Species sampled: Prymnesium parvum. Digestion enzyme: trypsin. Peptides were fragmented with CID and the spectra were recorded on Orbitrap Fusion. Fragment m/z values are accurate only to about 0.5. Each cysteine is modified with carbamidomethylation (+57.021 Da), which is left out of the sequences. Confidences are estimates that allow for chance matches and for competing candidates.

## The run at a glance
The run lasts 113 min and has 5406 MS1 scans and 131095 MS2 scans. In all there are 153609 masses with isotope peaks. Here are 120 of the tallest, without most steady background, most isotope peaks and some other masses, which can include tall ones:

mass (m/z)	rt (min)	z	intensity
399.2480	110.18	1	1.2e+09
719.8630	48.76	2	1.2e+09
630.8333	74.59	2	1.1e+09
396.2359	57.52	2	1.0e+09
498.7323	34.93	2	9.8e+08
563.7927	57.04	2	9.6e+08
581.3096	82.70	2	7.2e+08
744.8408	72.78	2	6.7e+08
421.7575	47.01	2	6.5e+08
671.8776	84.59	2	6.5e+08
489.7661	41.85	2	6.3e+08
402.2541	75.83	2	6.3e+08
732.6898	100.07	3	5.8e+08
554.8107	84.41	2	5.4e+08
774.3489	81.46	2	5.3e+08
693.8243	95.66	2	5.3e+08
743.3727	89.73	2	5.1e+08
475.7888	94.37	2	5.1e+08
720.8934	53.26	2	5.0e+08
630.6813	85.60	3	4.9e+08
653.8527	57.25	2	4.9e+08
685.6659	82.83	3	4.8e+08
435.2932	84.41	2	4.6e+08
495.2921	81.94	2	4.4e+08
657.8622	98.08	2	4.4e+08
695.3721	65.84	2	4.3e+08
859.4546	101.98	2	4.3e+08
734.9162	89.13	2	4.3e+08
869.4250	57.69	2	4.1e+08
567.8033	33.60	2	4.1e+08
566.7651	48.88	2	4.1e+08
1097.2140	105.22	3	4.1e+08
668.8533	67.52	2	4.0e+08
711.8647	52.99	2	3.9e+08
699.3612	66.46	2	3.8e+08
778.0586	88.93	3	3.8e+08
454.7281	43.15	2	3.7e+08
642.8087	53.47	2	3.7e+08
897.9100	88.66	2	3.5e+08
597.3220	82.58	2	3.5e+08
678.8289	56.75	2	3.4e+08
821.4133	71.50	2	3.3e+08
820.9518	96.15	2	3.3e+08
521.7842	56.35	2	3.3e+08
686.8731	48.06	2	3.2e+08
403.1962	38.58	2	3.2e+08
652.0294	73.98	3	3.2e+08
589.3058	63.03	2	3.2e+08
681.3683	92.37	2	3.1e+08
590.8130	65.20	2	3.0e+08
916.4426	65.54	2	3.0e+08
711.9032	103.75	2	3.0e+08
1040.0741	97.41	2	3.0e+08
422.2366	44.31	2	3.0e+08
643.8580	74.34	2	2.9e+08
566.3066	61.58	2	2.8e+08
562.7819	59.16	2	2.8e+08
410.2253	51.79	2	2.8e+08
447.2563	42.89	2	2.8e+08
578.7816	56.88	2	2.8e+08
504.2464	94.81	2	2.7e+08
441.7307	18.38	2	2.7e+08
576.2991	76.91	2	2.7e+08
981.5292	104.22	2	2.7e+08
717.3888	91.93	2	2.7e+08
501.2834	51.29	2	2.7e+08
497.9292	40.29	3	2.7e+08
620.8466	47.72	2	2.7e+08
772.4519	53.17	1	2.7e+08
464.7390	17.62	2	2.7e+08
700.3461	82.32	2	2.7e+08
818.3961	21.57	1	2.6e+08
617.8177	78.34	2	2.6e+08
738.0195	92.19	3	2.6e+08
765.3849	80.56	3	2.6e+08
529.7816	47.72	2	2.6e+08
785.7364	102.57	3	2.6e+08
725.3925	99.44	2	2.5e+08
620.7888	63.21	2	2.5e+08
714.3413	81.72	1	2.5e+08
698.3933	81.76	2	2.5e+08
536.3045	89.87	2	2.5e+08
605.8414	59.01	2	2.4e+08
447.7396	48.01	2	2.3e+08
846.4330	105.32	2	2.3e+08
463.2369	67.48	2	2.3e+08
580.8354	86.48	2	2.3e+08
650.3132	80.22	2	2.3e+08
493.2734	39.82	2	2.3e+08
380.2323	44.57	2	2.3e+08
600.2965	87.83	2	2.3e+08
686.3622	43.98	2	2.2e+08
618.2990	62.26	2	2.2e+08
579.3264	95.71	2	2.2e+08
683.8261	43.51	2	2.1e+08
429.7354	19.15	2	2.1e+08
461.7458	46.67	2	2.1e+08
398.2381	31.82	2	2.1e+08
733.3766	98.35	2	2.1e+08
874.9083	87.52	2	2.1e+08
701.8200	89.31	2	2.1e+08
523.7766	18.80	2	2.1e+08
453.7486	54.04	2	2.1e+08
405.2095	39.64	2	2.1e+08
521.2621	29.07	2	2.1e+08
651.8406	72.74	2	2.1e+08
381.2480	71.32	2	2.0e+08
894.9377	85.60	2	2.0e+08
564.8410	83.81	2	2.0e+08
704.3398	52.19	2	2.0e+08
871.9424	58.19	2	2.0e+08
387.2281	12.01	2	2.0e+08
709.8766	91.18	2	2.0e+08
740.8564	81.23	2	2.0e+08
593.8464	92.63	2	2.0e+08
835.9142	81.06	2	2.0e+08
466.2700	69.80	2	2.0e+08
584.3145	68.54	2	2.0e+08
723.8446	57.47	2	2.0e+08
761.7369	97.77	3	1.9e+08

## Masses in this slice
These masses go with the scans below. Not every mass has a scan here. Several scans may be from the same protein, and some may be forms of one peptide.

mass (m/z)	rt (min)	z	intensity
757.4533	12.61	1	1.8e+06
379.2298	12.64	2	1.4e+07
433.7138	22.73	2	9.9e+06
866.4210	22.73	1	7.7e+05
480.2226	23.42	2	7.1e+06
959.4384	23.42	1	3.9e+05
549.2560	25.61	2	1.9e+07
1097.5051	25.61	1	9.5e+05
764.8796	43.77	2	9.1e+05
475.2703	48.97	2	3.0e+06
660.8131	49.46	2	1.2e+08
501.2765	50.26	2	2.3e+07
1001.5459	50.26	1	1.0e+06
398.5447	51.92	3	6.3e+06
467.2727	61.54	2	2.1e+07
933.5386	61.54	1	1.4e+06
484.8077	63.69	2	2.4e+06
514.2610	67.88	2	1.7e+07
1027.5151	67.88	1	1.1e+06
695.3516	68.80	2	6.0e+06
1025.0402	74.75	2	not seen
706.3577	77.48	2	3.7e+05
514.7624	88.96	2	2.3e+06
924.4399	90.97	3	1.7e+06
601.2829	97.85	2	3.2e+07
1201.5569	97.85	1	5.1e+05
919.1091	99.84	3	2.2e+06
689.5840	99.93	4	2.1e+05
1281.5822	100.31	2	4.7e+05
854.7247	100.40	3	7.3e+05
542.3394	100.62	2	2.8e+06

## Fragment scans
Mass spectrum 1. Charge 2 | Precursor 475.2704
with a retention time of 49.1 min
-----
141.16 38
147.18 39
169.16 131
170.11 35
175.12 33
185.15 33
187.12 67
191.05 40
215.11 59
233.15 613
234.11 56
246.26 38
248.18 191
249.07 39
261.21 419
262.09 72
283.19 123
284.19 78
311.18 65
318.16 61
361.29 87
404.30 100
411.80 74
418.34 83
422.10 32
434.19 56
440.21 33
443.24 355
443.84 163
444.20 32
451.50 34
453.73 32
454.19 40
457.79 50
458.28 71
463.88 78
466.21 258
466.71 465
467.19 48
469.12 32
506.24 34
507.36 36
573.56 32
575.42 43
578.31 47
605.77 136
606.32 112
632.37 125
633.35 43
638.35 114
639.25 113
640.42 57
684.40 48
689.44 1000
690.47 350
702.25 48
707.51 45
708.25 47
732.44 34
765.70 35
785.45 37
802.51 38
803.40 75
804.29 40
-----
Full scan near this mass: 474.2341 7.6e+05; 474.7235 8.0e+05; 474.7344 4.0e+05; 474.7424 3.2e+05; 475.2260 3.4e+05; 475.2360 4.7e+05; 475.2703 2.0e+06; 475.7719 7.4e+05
Possible peptides:
  M(+15.99)LGGTLITK - 0.99
Source protein: Succinate--CoA ligase [ADP-forming] subunit beta, mitochondrial (AB1Y20_012621, A0AB34IL53)
Peak identities: 147.18 = y1; 248.18 = y2; 361.29 = y3; 575.42 = y5; 632.37 = y6; 689.44 = y7; 802.51 = y8; 261.21 = b2; 318.16 = b3; 803.40 = b8; 458.28 = b5-18; 684.40 = b7-18; 233.15 = a2; 466.71 = precursor-18(2+); 633.35 = y6 M+1; 690.47 = y7 M+1; 804.29 = b8 M+1

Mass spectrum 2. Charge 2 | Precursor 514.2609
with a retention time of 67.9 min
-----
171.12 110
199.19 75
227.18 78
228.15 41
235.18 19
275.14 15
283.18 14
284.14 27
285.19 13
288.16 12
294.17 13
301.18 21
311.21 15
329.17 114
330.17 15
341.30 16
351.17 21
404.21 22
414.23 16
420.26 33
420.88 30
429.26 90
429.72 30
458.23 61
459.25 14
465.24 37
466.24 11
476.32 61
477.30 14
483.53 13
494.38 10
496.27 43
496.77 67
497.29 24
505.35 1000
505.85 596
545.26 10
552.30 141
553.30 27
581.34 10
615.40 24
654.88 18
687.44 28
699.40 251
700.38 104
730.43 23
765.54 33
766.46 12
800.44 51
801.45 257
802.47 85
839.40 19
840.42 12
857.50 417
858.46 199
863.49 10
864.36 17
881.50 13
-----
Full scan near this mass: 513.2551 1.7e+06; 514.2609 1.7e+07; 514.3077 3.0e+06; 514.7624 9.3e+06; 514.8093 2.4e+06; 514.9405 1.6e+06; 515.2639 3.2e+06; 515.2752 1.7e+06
Possible peptides:
  GLGTFSNGFK - 0.99
Source protein: Succinate--CoA ligase [ADP-forming] subunit beta, mitochondrial (AB1Y20_012621, A0AB34IL53)
Peak identities: 351.17 = y3; 465.24 = y4; 552.30 = y5; 699.40 = y6; 800.44 = y7; 857.50 = y8; 429.26 = y8(2+); 171.12 = b2; 228.15 = b3; 329.17 = b4; 476.32 = b5; 420.26 = y8-18(2+); 458.23 = b5-18; 301.18 = a4; 505.35 = precursor-18(2+); 459.25 = b5-18 M+1; 466.24 = y4 M+1; 477.30 = b5 M+1; 553.30 = y5 M+1; 700.38 = y6 M+1; 858.46 = y8 M+1

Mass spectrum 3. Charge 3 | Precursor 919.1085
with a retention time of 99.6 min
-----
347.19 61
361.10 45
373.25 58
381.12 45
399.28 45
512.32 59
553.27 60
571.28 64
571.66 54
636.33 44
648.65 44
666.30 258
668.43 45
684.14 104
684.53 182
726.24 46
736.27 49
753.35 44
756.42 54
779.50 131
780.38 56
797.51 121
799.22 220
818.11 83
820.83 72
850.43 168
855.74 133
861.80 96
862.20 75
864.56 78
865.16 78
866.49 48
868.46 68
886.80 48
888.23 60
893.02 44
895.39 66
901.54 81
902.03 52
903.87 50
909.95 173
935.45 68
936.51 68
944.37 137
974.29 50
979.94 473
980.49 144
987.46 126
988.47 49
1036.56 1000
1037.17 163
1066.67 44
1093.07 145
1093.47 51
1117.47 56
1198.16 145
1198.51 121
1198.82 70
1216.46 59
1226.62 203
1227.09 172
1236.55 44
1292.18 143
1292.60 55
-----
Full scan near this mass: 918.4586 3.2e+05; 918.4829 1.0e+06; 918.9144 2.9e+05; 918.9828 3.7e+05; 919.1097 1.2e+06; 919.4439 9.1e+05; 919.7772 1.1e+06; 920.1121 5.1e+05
Possible peptides:
  ATMGPLIIACSEGGTSIEDLAASHPEK - 0.99
Source protein: Succinate--CoA ligase [ADP-forming] subunit beta, mitochondrial (AB1Y20_012621, A0AB34IL53)
Peak identities: 373.25 = y3; 668.43 = y6; 756.42 = y15(2+); 820.83 = y16(2+); 864.56 = y17(2+); 944.37 = y18(2+); 979.94 = y19(2+); 1036.56 = y20(2+); 1093.07 = y21(2+); 1198.16 = y23(2+); 799.22 = y23(3+); 1227.09 = y24(2+); 1292.18 = y25(2+); 861.80 = y25(3+); 361.10 = b4; 571.28 = b6; 684.53 = b7; 797.51 = b8; 868.46 = b9; 553.27 = b6-18; 666.30 = b7-18; 779.50 = b8-18; 850.43 = b9-18; 780.38 = b8-18 M+1

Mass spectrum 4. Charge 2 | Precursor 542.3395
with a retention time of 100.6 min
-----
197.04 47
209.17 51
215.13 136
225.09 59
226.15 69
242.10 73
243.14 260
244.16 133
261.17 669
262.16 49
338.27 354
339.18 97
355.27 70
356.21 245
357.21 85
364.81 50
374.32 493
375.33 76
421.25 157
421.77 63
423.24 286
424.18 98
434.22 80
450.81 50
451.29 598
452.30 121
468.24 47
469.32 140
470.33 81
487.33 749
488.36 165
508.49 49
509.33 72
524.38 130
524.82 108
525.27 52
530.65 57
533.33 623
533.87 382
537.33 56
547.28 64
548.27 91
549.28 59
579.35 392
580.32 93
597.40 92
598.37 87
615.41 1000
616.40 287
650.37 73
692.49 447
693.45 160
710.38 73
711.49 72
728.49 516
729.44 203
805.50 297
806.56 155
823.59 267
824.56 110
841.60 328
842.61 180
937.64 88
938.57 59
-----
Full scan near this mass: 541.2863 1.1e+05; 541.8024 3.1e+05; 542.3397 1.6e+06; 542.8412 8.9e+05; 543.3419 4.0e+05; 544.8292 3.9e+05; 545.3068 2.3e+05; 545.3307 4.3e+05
Possible peptides:
  ELLLQILNK - 0.99
Source protein: Uncharacterized protein (AB1Y20_010973, A0AB34IP25)
Peak identities: 261.17 = y2; 374.32 = y3; 487.33 = y4; 615.41 = y5; 728.49 = y6; 364.81 = y6(2+); 841.60 = y7; 421.25 = y7(2+); 243.14 = b2; 356.21 = b3; 469.32 = b4; 597.40 = b5; 710.38 = b6; 823.59 = b7; 225.09 = b2-18; 226.15 = b2-17; 338.27 = b3-18; 451.29 = b4-18; 579.35 = b5-18; 692.49 = b6-18; 805.50 = b7-18; 215.13 = a2; 937.64 = b8 or y8-17; 533.33 = precursor-18(2+); 375.33 = y3 M+1; 452.30 = b4-18 M+1; 488.36 = y4 M+1; 616.40 = y5 M+1; 729.44 = y6 M+1; 842.61 = y7 M+1

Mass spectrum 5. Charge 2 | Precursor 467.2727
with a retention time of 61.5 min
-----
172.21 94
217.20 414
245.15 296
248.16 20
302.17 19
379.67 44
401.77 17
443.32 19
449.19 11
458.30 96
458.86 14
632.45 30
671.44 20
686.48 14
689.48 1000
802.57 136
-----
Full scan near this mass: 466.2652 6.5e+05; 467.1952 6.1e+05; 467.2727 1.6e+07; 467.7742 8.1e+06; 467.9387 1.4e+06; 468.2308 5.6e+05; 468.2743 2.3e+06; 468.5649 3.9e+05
Against scan 1, the neutral mass is about 16.00 Da lighter. The peaks in common include that scan's y2, y6, y7 and y8. Shifted by that mass: scan 1's b2 to 245.15, b3 to 302.17.
Possible peptides:
  MLGGTLITK - 0.99
Source protein: Succinate--CoA ligase [ADP-forming] subunit beta, mitochondrial (AB1Y20_012621, A0AB34IL53)
Peak identities: 248.16 = y2; 632.45 = y6; 689.48 = y7; 802.57 = y8; 245.15 = b2; 302.17 = b3; 686.48 = b7; 671.44 = y7-18; 217.20 = a2; 458.30 = precursor-18(2+)

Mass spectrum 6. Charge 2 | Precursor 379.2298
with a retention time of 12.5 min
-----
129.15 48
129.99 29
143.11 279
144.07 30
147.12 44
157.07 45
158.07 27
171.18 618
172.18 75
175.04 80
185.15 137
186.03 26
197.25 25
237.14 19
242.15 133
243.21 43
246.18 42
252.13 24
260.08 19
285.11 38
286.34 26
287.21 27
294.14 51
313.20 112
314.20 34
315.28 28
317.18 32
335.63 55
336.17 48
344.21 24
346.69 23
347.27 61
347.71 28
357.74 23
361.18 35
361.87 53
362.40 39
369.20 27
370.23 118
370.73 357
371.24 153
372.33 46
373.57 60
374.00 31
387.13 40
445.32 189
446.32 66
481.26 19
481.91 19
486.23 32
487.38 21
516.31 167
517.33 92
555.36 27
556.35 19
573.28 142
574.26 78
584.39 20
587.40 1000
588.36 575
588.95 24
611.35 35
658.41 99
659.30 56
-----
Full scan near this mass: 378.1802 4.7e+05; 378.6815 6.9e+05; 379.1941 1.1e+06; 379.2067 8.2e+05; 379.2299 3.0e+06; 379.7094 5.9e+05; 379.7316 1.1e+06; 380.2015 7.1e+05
Possible peptides:
  VAAAGQIK - 0.99
Source protein: Succinate--CoA ligase [ADP-forming] subunit beta, mitochondrial (AB1Y20_012621, A0AB34IL53)
Peak identities: 147.12 = y1; 445.32 = y4; 516.31 = y5; 587.40 = y6; 658.41 = y7; 171.18 = b2; 242.15 = b3; 313.20 = b4; 611.35 = b7; 129.15 = y1-18; 481.26 = b6-17; 143.11 = a2; 370.73 = precursor-18(2+); 446.32 = y4 M+1; 659.30 = y7 M+1

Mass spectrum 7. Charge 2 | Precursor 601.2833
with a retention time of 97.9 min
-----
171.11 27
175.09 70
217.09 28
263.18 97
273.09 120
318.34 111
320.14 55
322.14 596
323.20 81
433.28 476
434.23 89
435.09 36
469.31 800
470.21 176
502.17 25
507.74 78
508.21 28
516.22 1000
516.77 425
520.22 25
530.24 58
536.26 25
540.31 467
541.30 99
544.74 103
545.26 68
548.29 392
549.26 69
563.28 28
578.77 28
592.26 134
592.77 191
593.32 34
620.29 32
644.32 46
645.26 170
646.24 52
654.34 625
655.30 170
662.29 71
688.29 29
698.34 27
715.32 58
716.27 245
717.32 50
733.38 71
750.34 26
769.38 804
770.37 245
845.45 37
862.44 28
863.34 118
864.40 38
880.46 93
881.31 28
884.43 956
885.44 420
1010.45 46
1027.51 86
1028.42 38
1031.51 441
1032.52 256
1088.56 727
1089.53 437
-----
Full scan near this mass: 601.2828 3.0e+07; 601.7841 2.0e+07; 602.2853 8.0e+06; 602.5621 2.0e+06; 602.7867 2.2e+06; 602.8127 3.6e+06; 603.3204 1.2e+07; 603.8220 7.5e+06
Possible peptides:
  IGFDDNAFFR - 0.99
Source protein: Succinate--CoA ligase [ADP-forming] subunit beta, mitochondrial (AB1Y20_012621, A0AB34IL53)
Peak identities: 175.09 = y1; 322.14 = y2; 469.31 = y3; 540.31 = y4; 654.34 = y5; 769.38 = y6; 884.43 = y7; 1031.51 = y8; 516.22 = y8(2+); 1088.56 = y9; 544.74 = y9(2+); 171.11 = b2; 318.34 = b3; 433.28 = b4; 548.29 = b5; 662.29 = b6; 733.38 = b7; 880.46 = b8; 1027.51 = b9; 530.24 = b5-18; 644.32 = b6-18; 645.26 = b6-17; 715.32 = b7-18; 716.27 = b7-17; 862.44 = b8-18; 863.34 = b8-17; 1010.45 = b9-17; 592.26 = precursor-18(2+); 434.23 = b4 M+1; 470.21 = y3 M+1; 541.30 = y4 M+1; 549.26 = b5 M+1; 646.24 = b6-17 M+1; 655.30 = y5 M+1; 717.32 = b7-17 M+1; 770.37 = y6 M+1; 864.40 = b8-17 M+1; 881.31 = b8 M+1; 885.44 = y7 M+1; 1028.42 = b9 M+1; 1032.52 = y8 M+1; 1089.53 = y9 M+1

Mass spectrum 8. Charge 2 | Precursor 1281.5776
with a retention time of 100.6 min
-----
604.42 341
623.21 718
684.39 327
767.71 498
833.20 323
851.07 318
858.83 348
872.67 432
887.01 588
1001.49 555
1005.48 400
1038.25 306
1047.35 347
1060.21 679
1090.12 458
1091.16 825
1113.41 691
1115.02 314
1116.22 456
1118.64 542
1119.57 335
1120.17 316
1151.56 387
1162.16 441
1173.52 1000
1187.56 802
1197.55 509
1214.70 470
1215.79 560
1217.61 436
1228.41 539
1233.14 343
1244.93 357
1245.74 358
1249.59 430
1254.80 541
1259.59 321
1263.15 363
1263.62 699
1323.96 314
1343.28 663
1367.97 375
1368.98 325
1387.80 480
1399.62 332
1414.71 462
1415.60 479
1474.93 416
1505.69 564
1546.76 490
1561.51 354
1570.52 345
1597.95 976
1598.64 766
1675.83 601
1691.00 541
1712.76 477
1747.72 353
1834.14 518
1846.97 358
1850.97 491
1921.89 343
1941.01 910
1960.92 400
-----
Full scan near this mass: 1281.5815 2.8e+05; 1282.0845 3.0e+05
Possible peptides:
  DCTM(+15.99)VEVNPLAEDAEGNLIAADAK - 0.90
Source protein: Succinate--CoA ligase [ADP-forming] subunit beta, mitochondrial (AB1Y20_012621, A0AB34IL53)
Peak identities: 1001.49 = y10; 1187.56 = y12; 1387.80 = y14; 1597.95 = y16; 623.21 = b5; 1747.72 = b16

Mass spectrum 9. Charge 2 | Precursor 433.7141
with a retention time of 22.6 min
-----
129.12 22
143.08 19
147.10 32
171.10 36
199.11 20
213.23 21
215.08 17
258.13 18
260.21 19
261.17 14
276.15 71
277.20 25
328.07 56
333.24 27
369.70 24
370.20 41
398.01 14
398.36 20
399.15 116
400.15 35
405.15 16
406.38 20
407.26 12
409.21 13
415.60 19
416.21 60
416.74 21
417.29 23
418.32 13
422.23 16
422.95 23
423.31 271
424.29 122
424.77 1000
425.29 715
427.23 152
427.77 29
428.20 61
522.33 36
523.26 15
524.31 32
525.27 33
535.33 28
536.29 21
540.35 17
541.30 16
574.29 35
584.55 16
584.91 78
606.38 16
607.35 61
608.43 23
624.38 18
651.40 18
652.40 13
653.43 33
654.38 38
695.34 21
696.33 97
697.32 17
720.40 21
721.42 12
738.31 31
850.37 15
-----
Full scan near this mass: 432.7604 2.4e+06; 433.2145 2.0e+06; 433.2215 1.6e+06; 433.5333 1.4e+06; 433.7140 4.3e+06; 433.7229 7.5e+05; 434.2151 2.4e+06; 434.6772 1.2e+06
Possible peptides:
  QSEVFEK - 0.99
Source protein: Succinate--CoA ligase [ADP-forming] subunit beta, mitochondrial (AB1Y20_012621, A0AB34IL53)
Peak identities: 147.10 = y1; 276.15 = y2; 423.31 = y3; 522.33 = y4; 738.31 = y6; 369.70 = y6(2+); 129.12 = y1-18; 199.11 = b2-17; 328.07 = b3-17; 427.23 = b4-17; 574.29 = b5-17; 416.21 = a4; 424.77 = precursor-18(2+); 523.26 = y4 M+1

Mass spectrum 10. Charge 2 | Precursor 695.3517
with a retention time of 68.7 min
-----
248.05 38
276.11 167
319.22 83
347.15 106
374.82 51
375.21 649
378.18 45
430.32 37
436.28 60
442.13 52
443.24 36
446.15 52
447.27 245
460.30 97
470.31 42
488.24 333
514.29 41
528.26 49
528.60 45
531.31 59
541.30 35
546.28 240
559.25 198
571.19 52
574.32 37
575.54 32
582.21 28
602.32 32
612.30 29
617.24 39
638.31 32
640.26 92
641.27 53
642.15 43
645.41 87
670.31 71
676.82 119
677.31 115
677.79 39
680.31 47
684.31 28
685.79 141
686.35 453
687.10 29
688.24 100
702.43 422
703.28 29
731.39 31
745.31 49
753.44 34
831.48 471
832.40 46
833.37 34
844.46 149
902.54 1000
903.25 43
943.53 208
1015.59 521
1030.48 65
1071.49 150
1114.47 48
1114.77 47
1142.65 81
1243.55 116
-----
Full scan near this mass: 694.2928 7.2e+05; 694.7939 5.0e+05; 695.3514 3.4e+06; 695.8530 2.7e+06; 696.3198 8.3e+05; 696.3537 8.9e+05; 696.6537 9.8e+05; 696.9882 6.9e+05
Possible peptides:
  CDVIAEGVVQATK - 0.99
Source protein: Succinate--CoA ligase [ADP-forming] subunit beta, mitochondrial (AB1Y20_012621, A0AB34IL53)
Peak identities: 319.22 = y3; 447.27 = y4; 546.28 = y5; 645.41 = y6; 702.43 = y7; 831.48 = y8; 902.54 = y9; 1015.59 = y10; 276.11 = b2; 375.21 = b3; 488.24 = b4; 559.25 = b5; 688.24 = b6; 745.31 = b7; 844.46 = b8; 943.53 = b9; 1071.49 = b10; 1142.65 = b11; 1243.55 = b12; 430.32 = y4-17; 528.26 = y5-18; 470.31 = b4-18; 541.30 = b5-18; 670.31 = b6-18; 347.15 = a3; 460.30 = a4; 531.31 = a5; 686.35 = precursor-18(2+); 703.28 = y7 M+1; 832.40 = y8 M+1

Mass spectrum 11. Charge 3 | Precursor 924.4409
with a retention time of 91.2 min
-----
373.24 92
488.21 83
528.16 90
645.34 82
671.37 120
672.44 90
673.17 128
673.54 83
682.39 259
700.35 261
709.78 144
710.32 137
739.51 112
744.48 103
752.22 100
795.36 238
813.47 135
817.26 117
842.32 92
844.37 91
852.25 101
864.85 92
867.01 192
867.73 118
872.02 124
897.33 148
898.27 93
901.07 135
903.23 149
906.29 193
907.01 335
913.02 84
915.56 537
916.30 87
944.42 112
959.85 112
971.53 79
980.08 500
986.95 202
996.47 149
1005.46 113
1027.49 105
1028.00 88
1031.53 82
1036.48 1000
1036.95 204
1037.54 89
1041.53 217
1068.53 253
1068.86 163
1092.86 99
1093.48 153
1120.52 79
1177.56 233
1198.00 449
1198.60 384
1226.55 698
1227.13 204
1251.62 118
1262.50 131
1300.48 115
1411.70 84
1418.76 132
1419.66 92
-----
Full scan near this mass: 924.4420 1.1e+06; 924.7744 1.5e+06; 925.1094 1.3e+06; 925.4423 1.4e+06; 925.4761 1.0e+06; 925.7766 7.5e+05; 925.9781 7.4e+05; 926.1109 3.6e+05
Compared with scan 3, this peptide measures about 16.00 Da heavier. Shared peaks include scan 3's y3, y17(2+), y18(2+), y19(2+), y20(2+), y21(2+) and y23(2+). Shifted by that mass, divided by the ion's charge: that scan's b7 to 700.35, b8 to 813.47, y25(2+) to 1300.48.
Possible peptides:
  ATM(+15.99)GPLIIACSEGGTSIEDLAASHPEK - 0.90
Source protein: Succinate--CoA ligase [ADP-forming] subunit beta, mitochondrial (AB1Y20_012621, A0AB34IL53)
Peak identities: 373.24 = y3; 739.51 = y7; 864.85 = y17(2+); 944.42 = y18(2+); 980.08 = y19(2+); 1036.48 = y20(2+); 1093.48 = y21(2+); 1198.00 = y23(2+); 1226.55 = y24(2+); 1300.48 = y25(2+); 901.07 = y26(3+); 700.35 = b7; 813.47 = b8; 903.23 = b18(2+); 682.39 = b7-18; 795.36 = b8-18

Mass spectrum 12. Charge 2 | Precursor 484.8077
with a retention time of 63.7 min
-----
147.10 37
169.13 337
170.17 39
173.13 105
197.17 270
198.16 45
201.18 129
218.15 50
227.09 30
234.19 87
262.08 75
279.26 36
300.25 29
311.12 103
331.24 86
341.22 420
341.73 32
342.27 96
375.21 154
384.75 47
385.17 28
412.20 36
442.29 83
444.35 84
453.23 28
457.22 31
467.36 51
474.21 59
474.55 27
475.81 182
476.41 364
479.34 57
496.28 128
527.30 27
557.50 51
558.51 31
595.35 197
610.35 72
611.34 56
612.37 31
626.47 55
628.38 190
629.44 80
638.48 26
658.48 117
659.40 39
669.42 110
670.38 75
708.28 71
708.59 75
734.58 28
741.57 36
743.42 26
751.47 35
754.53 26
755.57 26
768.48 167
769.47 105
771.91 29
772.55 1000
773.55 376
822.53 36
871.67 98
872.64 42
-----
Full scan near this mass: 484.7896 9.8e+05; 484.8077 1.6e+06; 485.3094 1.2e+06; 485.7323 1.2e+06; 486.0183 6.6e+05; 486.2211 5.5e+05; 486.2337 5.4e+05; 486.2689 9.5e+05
Possible peptides:
  PVNTLLLAK - 0.99
Source protein: Succinate--CoA ligase [ADP-forming] subunit beta, mitochondrial (AB1Y20_012621, A0AB34IL53)
Peak identities: 147.10 = y1; 218.15 = y2; 331.24 = y3; 444.35 = y4; 557.50 = y5; 279.26 = y5(2+); 658.48 = y6; 772.55 = y7; 871.67 = y8; 197.17 = b2; 311.12 = b3; 412.20 = b4; 638.48 = b6; 751.47 = b7; 822.53 = b8; 201.18 = y2-17; 754.53 = y7-18; 169.13 = a2; 475.81 = precursor-18(2+); 659.40 = y6 M+1; 773.55 = y7 M+1; 872.64 = y8 M+1

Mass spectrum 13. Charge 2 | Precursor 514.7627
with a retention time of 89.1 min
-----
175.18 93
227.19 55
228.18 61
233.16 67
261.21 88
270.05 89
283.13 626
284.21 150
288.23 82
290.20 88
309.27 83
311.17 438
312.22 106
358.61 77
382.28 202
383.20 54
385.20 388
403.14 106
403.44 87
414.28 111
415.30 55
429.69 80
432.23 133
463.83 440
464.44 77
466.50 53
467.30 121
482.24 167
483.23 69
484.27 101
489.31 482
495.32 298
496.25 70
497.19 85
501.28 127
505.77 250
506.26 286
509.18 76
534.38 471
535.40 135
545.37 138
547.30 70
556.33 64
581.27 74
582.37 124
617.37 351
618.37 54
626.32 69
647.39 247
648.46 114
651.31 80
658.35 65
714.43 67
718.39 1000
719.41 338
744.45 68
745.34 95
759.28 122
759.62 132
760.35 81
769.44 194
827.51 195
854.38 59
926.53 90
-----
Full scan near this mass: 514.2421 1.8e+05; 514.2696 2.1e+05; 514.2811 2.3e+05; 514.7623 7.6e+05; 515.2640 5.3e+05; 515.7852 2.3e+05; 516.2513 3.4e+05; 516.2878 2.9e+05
Possible peptides:
  YFAIMLDR - 0.99
Source protein: Succinate--CoA ligase [ADP-forming] subunit beta, mitochondrial (AB1Y20_012621, A0AB34IL53)
Peak identities: 175.18 = y1; 290.20 = y2; 403.14 = y3; 534.38 = y4; 647.39 = y5; 718.39 = y6; 311.17 = b2; 382.28 = b3; 495.32 = b4; 626.32 = b5; 854.38 = b7; 283.13 = a2; 467.30 = a4; 505.77 = precursor-18(2+); 383.20 = b3 M+1; 496.25 = b4 M+1; 535.40 = y4 M+1; 648.46 = y5 M+1; 719.41 = y6 M+1

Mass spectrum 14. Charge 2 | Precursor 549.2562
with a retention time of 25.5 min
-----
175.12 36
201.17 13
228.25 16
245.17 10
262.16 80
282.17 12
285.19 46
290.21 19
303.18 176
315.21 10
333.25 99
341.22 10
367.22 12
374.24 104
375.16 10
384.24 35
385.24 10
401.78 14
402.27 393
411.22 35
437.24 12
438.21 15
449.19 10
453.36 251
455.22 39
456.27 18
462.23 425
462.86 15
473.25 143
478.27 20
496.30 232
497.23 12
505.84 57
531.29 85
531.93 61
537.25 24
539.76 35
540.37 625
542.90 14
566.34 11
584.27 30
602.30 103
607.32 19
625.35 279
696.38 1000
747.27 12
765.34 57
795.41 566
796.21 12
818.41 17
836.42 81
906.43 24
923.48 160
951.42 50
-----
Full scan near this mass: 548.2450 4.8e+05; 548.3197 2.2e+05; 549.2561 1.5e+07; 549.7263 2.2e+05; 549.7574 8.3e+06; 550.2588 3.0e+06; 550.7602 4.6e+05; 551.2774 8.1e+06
Possible peptides:
  SSQVAEYADK - 0.99
Source protein: Succinate--CoA ligase [ADP-forming] subunit beta, mitochondrial (AB1Y20_012621, A0AB34IL53)
Peak identities: 262.16 = y2; 333.25 = y3; 496.30 = y4; 625.35 = y5; 696.38 = y6; 795.41 = y7; 923.48 = y8; 462.23 = y8(2+); 505.84 = y9(2+); 175.12 = b2; 303.18 = b3; 402.27 = b4; 473.25 = b5; 602.30 = b6; 765.34 = b7; 836.42 = b8; 951.42 = b9; 478.27 = y4-18; 906.43 = y8-17; 453.36 = y8-18(2+); 285.19 = b3-18; 384.24 = b4-18; 455.22 = b5-18; 584.27 = b6-18; 374.24 = a4; 540.37 = precursor-18(2+); 497.23 = y4 M+1; 796.21 = y7 M+1

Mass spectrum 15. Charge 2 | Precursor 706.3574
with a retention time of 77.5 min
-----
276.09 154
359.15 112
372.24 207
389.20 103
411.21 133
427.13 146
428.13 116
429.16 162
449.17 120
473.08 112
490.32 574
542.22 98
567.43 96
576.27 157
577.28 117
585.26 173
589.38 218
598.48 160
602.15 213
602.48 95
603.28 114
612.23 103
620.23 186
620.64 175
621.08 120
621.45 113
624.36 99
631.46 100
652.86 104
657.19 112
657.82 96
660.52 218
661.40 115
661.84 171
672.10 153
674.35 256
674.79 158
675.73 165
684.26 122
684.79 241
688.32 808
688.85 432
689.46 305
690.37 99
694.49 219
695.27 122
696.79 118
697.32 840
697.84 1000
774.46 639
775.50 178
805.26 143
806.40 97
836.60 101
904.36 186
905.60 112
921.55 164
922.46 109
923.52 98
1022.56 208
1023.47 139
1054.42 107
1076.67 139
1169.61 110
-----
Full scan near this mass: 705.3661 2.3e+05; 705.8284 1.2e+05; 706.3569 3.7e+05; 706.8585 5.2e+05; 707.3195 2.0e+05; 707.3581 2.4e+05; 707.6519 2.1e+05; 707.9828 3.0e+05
Possible peptides:
  EIM(+15.99)TFNAVTLEK - 0.99
Source protein: Uncharacterized protein (AB1Y20_010973, A0AB34IP25)
Peak identities: 276.09 = y2; 389.20 = y3; 490.32 = y4; 589.38 = y5; 660.52 = y6; 774.46 = y7; 921.55 = y8; 1022.56 = y9; 1169.61 = y10; 620.23 = b5-18; 372.24 = y3-17 or b3-18; 697.84 = precursor-18(2+); 661.40 = y6 M+1; 775.50 = y7 M+1

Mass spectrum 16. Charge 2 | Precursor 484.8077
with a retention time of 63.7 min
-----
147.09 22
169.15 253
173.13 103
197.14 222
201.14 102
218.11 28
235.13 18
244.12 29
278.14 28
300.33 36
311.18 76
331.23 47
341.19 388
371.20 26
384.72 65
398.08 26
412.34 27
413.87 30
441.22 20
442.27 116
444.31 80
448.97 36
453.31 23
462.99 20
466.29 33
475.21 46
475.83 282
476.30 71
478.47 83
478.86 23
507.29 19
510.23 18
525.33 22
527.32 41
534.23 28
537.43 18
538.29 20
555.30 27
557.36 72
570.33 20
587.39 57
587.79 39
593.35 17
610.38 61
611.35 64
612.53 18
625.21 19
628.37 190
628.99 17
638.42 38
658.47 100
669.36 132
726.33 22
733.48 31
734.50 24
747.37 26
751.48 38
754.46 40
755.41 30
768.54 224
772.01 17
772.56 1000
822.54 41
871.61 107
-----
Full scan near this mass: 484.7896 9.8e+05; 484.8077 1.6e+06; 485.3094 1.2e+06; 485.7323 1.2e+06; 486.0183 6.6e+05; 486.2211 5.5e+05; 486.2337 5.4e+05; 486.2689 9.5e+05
The same precursor as scan 12 and at about the same time. Shared peaks include that scan's y1, y2, y3, y4, y5, y6, y7 and y8.
Possible peptides:
  PVNTLLLAK - 0.99
Source protein: Succinate--CoA ligase [ADP-forming] subunit beta, mitochondrial (AB1Y20_012621, A0AB34IL53)
Peak identities: 147.09 = y1; 218.11 = y2; 331.23 = y3; 444.31 = y4; 557.36 = y5; 658.47 = y6; 772.56 = y7; 871.61 = y8; 197.14 = b2; 311.18 = b3; 412.34 = b4; 525.33 = b5; 638.42 = b6; 751.48 = b7; 822.54 = b8; 201.14 = y2-17; 754.46 = y7-18; 507.29 = b5-18; 733.48 = b7-18; 169.15 = a2; 610.38 = a6; 475.83 = precursor-18(2+)

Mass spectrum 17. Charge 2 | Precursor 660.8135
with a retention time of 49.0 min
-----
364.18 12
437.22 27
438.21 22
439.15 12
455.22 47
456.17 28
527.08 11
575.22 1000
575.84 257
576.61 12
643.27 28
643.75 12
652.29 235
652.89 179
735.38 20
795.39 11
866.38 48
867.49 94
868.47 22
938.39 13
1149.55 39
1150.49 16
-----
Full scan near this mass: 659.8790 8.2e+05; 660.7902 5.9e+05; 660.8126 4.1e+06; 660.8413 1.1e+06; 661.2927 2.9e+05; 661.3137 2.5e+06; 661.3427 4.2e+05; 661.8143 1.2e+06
Possible peptides: no reliable match

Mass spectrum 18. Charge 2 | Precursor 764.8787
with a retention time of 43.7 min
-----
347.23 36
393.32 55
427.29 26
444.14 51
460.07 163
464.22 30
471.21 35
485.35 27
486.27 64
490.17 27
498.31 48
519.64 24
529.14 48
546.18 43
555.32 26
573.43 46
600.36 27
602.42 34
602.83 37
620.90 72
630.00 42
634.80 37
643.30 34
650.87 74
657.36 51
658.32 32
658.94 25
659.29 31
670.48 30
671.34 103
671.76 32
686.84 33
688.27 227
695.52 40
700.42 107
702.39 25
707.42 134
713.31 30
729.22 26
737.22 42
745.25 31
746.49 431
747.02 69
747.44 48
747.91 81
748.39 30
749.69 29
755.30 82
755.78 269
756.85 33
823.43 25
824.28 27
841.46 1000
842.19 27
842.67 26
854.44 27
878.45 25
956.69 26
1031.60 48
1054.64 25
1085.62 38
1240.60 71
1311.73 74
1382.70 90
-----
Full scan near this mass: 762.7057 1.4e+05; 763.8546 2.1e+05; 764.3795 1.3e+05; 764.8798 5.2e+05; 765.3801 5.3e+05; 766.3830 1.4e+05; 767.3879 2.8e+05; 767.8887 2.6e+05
Possible peptides:
  DISQEDPREVAAAK - 0.99
Source protein: Succinate--CoA ligase [ADP-forming] subunit beta, mitochondrial (AB1Y20_012621, A0AB34IL53)
Peak identities: 841.46 = y8; 1085.62 = y10; 650.87 = y12(2+); 707.42 = y13(2+); 444.14 = b4; 688.27 = b6; 1240.60 = b11; 1311.73 = b12; 1382.70 = b13; 823.43 = y8-18; 427.29 = b4-17; 555.32 = b5-18; 671.34 = b6-17; 755.78 = precursor-18(2+)

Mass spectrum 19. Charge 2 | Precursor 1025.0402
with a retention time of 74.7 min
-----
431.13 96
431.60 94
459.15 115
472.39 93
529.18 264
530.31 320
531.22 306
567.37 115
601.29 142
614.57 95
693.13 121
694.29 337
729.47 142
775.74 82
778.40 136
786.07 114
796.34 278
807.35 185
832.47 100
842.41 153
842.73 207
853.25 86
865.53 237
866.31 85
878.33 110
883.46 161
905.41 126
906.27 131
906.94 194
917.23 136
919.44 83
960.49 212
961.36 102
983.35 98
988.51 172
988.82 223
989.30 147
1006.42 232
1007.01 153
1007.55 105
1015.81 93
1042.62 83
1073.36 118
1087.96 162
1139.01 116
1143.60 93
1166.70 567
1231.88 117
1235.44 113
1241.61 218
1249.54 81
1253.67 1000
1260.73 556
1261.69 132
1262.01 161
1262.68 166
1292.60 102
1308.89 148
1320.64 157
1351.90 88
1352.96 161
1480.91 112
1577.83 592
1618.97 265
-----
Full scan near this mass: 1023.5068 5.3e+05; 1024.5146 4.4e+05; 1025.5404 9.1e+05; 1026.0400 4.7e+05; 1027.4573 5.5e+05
Possible peptides:
  AQGQSPQVSPQVLQAVQQR - 0.99
Source protein: Uncharacterized protein (AB1Y20_010973, A0AB34IP25)
Peak identities: 431.13 = y3; 530.31 = y4; 601.29 = y5; 729.47 = y6; 842.73 = y7; 1166.70 = y10; 1253.67 = y11; 1352.96 = y12; 1480.91 = y13; 1577.83 = y14; 472.39 = b5; 796.34 = b8; 883.46 = b9; 1320.64 = b13; 1618.97 = b16; 778.40 = b8-18; 865.53 = b9-18

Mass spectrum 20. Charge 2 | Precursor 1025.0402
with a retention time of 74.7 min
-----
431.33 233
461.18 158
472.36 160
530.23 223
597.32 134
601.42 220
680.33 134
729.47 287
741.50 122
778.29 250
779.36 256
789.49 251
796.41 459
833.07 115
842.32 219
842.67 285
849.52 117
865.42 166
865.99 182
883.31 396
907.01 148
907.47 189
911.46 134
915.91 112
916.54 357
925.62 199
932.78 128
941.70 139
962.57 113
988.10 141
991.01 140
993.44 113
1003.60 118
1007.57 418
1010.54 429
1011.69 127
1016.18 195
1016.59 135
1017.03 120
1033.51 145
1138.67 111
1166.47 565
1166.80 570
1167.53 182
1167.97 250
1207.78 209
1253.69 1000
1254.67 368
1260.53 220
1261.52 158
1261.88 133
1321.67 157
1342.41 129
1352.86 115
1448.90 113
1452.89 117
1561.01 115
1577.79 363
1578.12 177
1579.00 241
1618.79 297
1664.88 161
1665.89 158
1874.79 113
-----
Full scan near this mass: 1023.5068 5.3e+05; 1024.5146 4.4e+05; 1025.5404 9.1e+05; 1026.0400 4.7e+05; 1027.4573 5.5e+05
The same precursor as scan 19 and at about the same time. Recurring here: that scan's y4, y5, y6, y7, y10, y11, y12 and y14.
Possible peptides:
  AQGQSPQVSPQVLQAVQQR - 0.99
Source protein: Uncharacterized protein (AB1Y20_010973, A0AB34IP25)
Peak identities: 431.33 = y3; 530.23 = y4; 601.42 = y5; 729.47 = y6; 842.67 = y7; 941.70 = y8; 1166.80 = y10; 1253.69 = y11; 1352.86 = y12; 1577.79 = y14; 789.49 = y14(2+); 1664.88 = y15; 833.07 = y15(2+); 925.62 = y17(2+); 472.36 = b5; 796.41 = b8; 883.31 = b9; 1207.78 = b12; 1448.90 = b14; 1618.79 = b16; 1874.79 = b18; 916.54 = y17-18(2+); 680.33 = b7-17; 778.29 = b8-18; 779.36 = b8-17; 865.42 = b9-18; 962.57 = b10-18; 1016.18 = precursor-18(2+); 1254.67 = y11 M+1; 1665.89 = y15 M+1

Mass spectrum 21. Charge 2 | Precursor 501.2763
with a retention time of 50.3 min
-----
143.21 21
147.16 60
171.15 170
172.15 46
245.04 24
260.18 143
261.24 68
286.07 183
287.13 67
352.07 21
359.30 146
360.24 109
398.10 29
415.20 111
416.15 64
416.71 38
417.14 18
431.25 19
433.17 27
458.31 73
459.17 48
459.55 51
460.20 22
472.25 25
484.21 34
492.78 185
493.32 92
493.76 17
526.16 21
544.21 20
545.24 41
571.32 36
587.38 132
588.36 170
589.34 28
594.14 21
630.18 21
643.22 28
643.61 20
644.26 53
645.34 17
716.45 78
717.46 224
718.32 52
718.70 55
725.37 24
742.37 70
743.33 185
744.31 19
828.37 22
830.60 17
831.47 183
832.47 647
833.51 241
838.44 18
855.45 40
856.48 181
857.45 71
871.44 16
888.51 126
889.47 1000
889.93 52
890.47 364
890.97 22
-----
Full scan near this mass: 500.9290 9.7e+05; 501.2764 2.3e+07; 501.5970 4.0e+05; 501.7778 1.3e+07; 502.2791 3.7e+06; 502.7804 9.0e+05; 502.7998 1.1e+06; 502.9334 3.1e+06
Possible peptides:
  IGDEEVVIK - 0.99
Source protein: Succinate--CoA ligase [ADP-forming] subunit beta, mitochondrial (AB1Y20_012621, A0AB34IL53)
Peak identities: 147.16 = y1; 260.18 = y2; 359.30 = y3; 458.31 = y4; 587.38 = y5; 716.45 = y6; 831.47 = y7; 888.51 = y8; 171.15 = b2; 286.07 = b3; 415.20 = b4; 544.21 = b5; 643.22 = b6; 742.37 = b7; 855.45 = b8; 871.44 = y8-17; 526.16 = b5-18; 143.21 = a2

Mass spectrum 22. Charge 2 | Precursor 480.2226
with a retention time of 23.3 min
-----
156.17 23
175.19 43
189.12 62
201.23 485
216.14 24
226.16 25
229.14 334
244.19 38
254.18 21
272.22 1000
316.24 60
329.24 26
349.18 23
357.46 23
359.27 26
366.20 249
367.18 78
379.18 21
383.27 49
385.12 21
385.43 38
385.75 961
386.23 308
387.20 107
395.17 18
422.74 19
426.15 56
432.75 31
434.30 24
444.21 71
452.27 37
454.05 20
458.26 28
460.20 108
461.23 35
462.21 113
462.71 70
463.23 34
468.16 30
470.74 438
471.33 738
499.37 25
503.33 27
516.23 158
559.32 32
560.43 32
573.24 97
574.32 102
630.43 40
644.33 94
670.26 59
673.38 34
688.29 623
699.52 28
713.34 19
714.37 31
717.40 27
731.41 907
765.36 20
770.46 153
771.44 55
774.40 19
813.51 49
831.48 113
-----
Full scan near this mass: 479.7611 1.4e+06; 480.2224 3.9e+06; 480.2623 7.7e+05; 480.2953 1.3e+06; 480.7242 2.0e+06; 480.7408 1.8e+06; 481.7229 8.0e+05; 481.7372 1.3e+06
Compared with scan 18, this peptide measures about 569.31 Da lighter. Shared peaks include that scan's b4 and b6. Shifted by that mass, divided by the ion's charge: that scan's y8 to 272.22 (y2 here), y10 to 516.23 (y4 here), y12(2+) to 366.20 (y6(2+) here).
Possible peptides:
  DISQEDPR - 0.99
Source protein: Succinate--CoA ligase [ADP-forming] subunit beta, mitochondrial (AB1Y20_012621, A0AB34IL53)
Peak identities: 175.19 = y1; 272.22 = y2; 387.20 = y3; 516.23 = y4; 644.33 = y5; 731.41 = y6; 366.20 = y6(2+); 229.14 = b2; 316.24 = b3; 444.21 = b4; 573.24 = b5; 688.29 = b6; 254.18 = y2-18; 713.34 = y6-18; 714.37 = y6-17; 426.15 = b4-18; 670.26 = b6-18; 201.23 = a2; 471.33 = precursor-18(2+)

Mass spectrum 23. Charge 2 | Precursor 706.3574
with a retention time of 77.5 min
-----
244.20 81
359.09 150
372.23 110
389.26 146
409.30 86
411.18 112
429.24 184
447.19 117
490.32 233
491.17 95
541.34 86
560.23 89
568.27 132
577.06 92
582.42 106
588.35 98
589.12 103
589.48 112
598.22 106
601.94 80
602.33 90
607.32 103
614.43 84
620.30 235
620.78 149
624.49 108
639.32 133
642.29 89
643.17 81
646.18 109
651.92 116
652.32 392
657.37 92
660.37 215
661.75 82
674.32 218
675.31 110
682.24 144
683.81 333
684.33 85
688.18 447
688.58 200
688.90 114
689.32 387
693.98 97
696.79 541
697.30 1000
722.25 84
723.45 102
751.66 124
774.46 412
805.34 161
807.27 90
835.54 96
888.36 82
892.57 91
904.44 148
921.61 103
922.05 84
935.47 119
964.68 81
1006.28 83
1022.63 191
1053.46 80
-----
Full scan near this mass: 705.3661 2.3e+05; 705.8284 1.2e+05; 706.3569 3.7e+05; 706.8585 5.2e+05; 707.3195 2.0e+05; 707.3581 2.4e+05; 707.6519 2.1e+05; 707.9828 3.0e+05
Same precursor as scan 15 and at about the same time. Shared peaks include scan 15's y3, y4, y5, y6, y7, y8 and y9.
Possible peptides:
  EIM(+15.99)TFNAVTLEK - 0.99
Source protein: Uncharacterized protein (AB1Y20_010973, A0AB34IP25)
Peak identities: 389.26 = y3; 490.32 = y4; 589.48 = y5; 660.37 = y6; 774.46 = y7; 921.61 = y8; 1022.63 = y9; 620.30 = b5-18; 805.34 = b7-18; 904.44 = b8-18; 372.23 = y3-17 or b3-18; 697.30 = precursor-18(2+)

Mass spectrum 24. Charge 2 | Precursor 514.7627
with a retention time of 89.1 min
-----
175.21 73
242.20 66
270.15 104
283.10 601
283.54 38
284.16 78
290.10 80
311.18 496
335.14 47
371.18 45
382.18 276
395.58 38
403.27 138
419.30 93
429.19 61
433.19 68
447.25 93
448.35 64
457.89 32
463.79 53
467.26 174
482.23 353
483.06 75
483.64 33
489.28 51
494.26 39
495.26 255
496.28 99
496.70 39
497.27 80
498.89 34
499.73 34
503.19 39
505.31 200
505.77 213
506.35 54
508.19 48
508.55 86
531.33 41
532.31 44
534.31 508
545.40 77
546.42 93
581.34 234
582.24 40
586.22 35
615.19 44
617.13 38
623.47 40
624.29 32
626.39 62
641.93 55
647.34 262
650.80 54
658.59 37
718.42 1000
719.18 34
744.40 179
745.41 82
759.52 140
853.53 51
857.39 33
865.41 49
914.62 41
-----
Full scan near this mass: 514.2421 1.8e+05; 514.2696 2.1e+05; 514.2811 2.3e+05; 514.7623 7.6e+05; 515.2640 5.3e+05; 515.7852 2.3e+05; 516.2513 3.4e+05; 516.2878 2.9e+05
The same precursor as scan 13 and at about the same time. Recurring here: scan 13's b4, b5, y1, y2, y3, y4, y5 and y6.
Possible peptides:
  YFAIMLDR - 0.99
Source protein: Succinate--CoA ligase [ADP-forming] subunit beta, mitochondrial (AB1Y20_012621, A0AB34IL53)
Peak identities: 175.21 = y1; 290.10 = y2; 403.27 = y3; 534.31 = y4; 647.34 = y5; 718.42 = y6; 865.41 = y7; 311.18 = b2; 382.18 = b3; 495.26 = b4; 626.39 = b5; 283.10 = a2; 467.26 = a4; 505.77 = precursor-18(2+); 496.28 = b4 M+1

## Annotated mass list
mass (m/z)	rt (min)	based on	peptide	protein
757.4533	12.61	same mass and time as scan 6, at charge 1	VAAAGQIK	Succinate--CoA ligase [ADP-forming] subunit beta, mitochondrial (A0AB34IL53)
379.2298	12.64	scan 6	VAAAGQIK	Succinate--CoA ligase [ADP-forming] subunit beta, mitochondrial (A0AB34IL53)
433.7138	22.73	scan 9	QSEVFEK	Succinate--CoA ligase [ADP-forming] subunit beta, mitochondrial (A0AB34IL53)
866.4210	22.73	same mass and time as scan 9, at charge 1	QSEVFEK	Succinate--CoA ligase [ADP-forming] subunit beta, mitochondrial (A0AB34IL53)
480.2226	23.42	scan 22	DISQEDPR	Succinate--CoA ligase [ADP-forming] subunit beta, mitochondrial (A0AB34IL53)
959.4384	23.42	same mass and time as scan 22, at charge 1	DISQEDPR	Succinate--CoA ligase [ADP-forming] subunit beta, mitochondrial (A0AB34IL53)
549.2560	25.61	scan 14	SSQVAEYADK	Succinate--CoA ligase [ADP-forming] subunit beta, mitochondrial (A0AB34IL53)
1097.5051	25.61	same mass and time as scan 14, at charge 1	SSQVAEYADK	Succinate--CoA ligase [ADP-forming] subunit beta, mitochondrial (A0AB34IL53)
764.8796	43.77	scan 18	DISQEDPREVAAAK	Succinate--CoA ligase [ADP-forming] subunit beta, mitochondrial (A0AB34IL53)
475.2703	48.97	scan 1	M(+15.99)LGGTLITK	Succinate--CoA ligase [ADP-forming] subunit beta, mitochondrial (A0AB34IL53)
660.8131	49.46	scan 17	unknown	-
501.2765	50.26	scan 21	IGDEEVVIK	Succinate--CoA ligase [ADP-forming] subunit beta, mitochondrial (A0AB34IL53)
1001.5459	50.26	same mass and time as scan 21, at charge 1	IGDEEVVIK	Succinate--CoA ligase [ADP-forming] subunit beta, mitochondrial (A0AB34IL53)
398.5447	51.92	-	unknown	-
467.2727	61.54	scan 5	MLGGTLITK	Succinate--CoA ligase [ADP-forming] subunit beta, mitochondrial (A0AB34IL53)
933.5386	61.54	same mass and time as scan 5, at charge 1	MLGGTLITK	Succinate--CoA ligase [ADP-forming] subunit beta, mitochondrial (A0AB34IL53)
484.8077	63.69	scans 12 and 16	PVNTLLLAK	Succinate--CoA ligase [ADP-forming] subunit beta, mitochondrial (A0AB34IL53)
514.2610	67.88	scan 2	GLGTFSNGFK	Succinate--CoA ligase [ADP-forming] subunit beta, mitochondrial (A0AB34IL53)
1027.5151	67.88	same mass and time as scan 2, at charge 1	GLGTFSNGFK	Succinate--CoA ligase [ADP-forming] subunit beta, mitochondrial (A0AB34IL53)
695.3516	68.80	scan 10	CDVIAEGVVQATK	Succinate--CoA ligase [ADP-forming] subunit beta, mitochondrial (A0AB34IL53)
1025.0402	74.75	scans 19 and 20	AQGQSPQVSPQVLQAVQQR	Uncharacterized protein (A0AB34IP25)
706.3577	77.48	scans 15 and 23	EIM(+15.99)TFNAVTLEK	Uncharacterized protein (A0AB34IP25)
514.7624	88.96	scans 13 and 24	YFAIMLDR	Succinate--CoA ligase [ADP-forming] subunit beta, mitochondrial (A0AB34IL53)
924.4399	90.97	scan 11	ATM(+15.99)GPLIIACSEGGTSIEDLAASHPEK	Succinate--CoA ligase [ADP-forming] subunit beta, mitochondrial (A0AB34IL53)
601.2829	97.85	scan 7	IGFDDNAFFR	Succinate--CoA ligase [ADP-forming] subunit beta, mitochondrial (A0AB34IL53)
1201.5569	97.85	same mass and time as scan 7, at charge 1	IGFDDNAFFR	Succinate--CoA ligase [ADP-forming] subunit beta, mitochondrial (A0AB34IL53)
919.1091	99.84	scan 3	ATMGPLIIACSEGGTSIEDLAASHPEK	Succinate--CoA ligase [ADP-forming] subunit beta, mitochondrial (A0AB34IL53)
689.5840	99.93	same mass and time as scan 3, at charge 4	ATMGPLIIACSEGGTSIEDLAASHPEK	Succinate--CoA ligase [ADP-forming] subunit beta, mitochondrial (A0AB34IL53)
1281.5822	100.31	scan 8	DCTM(+15.99)VEVNPLAEDAEGNLIAADAK	Succinate--CoA ligase [ADP-forming] subunit beta, mitochondrial (A0AB34IL53)
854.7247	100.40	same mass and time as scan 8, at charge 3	DCTM(+15.99)VEVNPLAEDAEGNLIAADAK	Succinate--CoA ligase [ADP-forming] subunit beta, mitochondrial (A0AB34IL53)
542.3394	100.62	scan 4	ELLLQILNK	Uncharacterized protein (A0AB34IP25)

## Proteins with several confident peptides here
- Scans 1, 2, 3, 5, 6, 7, 8, 9, 10, 11, 12, 13, 14, 16, 18, 21, 22 and 24: 14 peptides of Succinate--CoA ligase [ADP-forming] subunit beta, mitochondrial (AB1Y20_012621, A0AB34IL53). These scans cover residues 56-64, 73-82, 90-108, 116-124, 133-167, 198-205, 215-255, 257-270 and 348-360 of its 408 residues.
- Scans 4, 15, 19, 20 and 23: 3 peptides of Uncharacterized protein (AB1Y20_010973, A0AB34IP25). These scans cover residues 46-54, 166-177 and 191-209 of its 256 residues.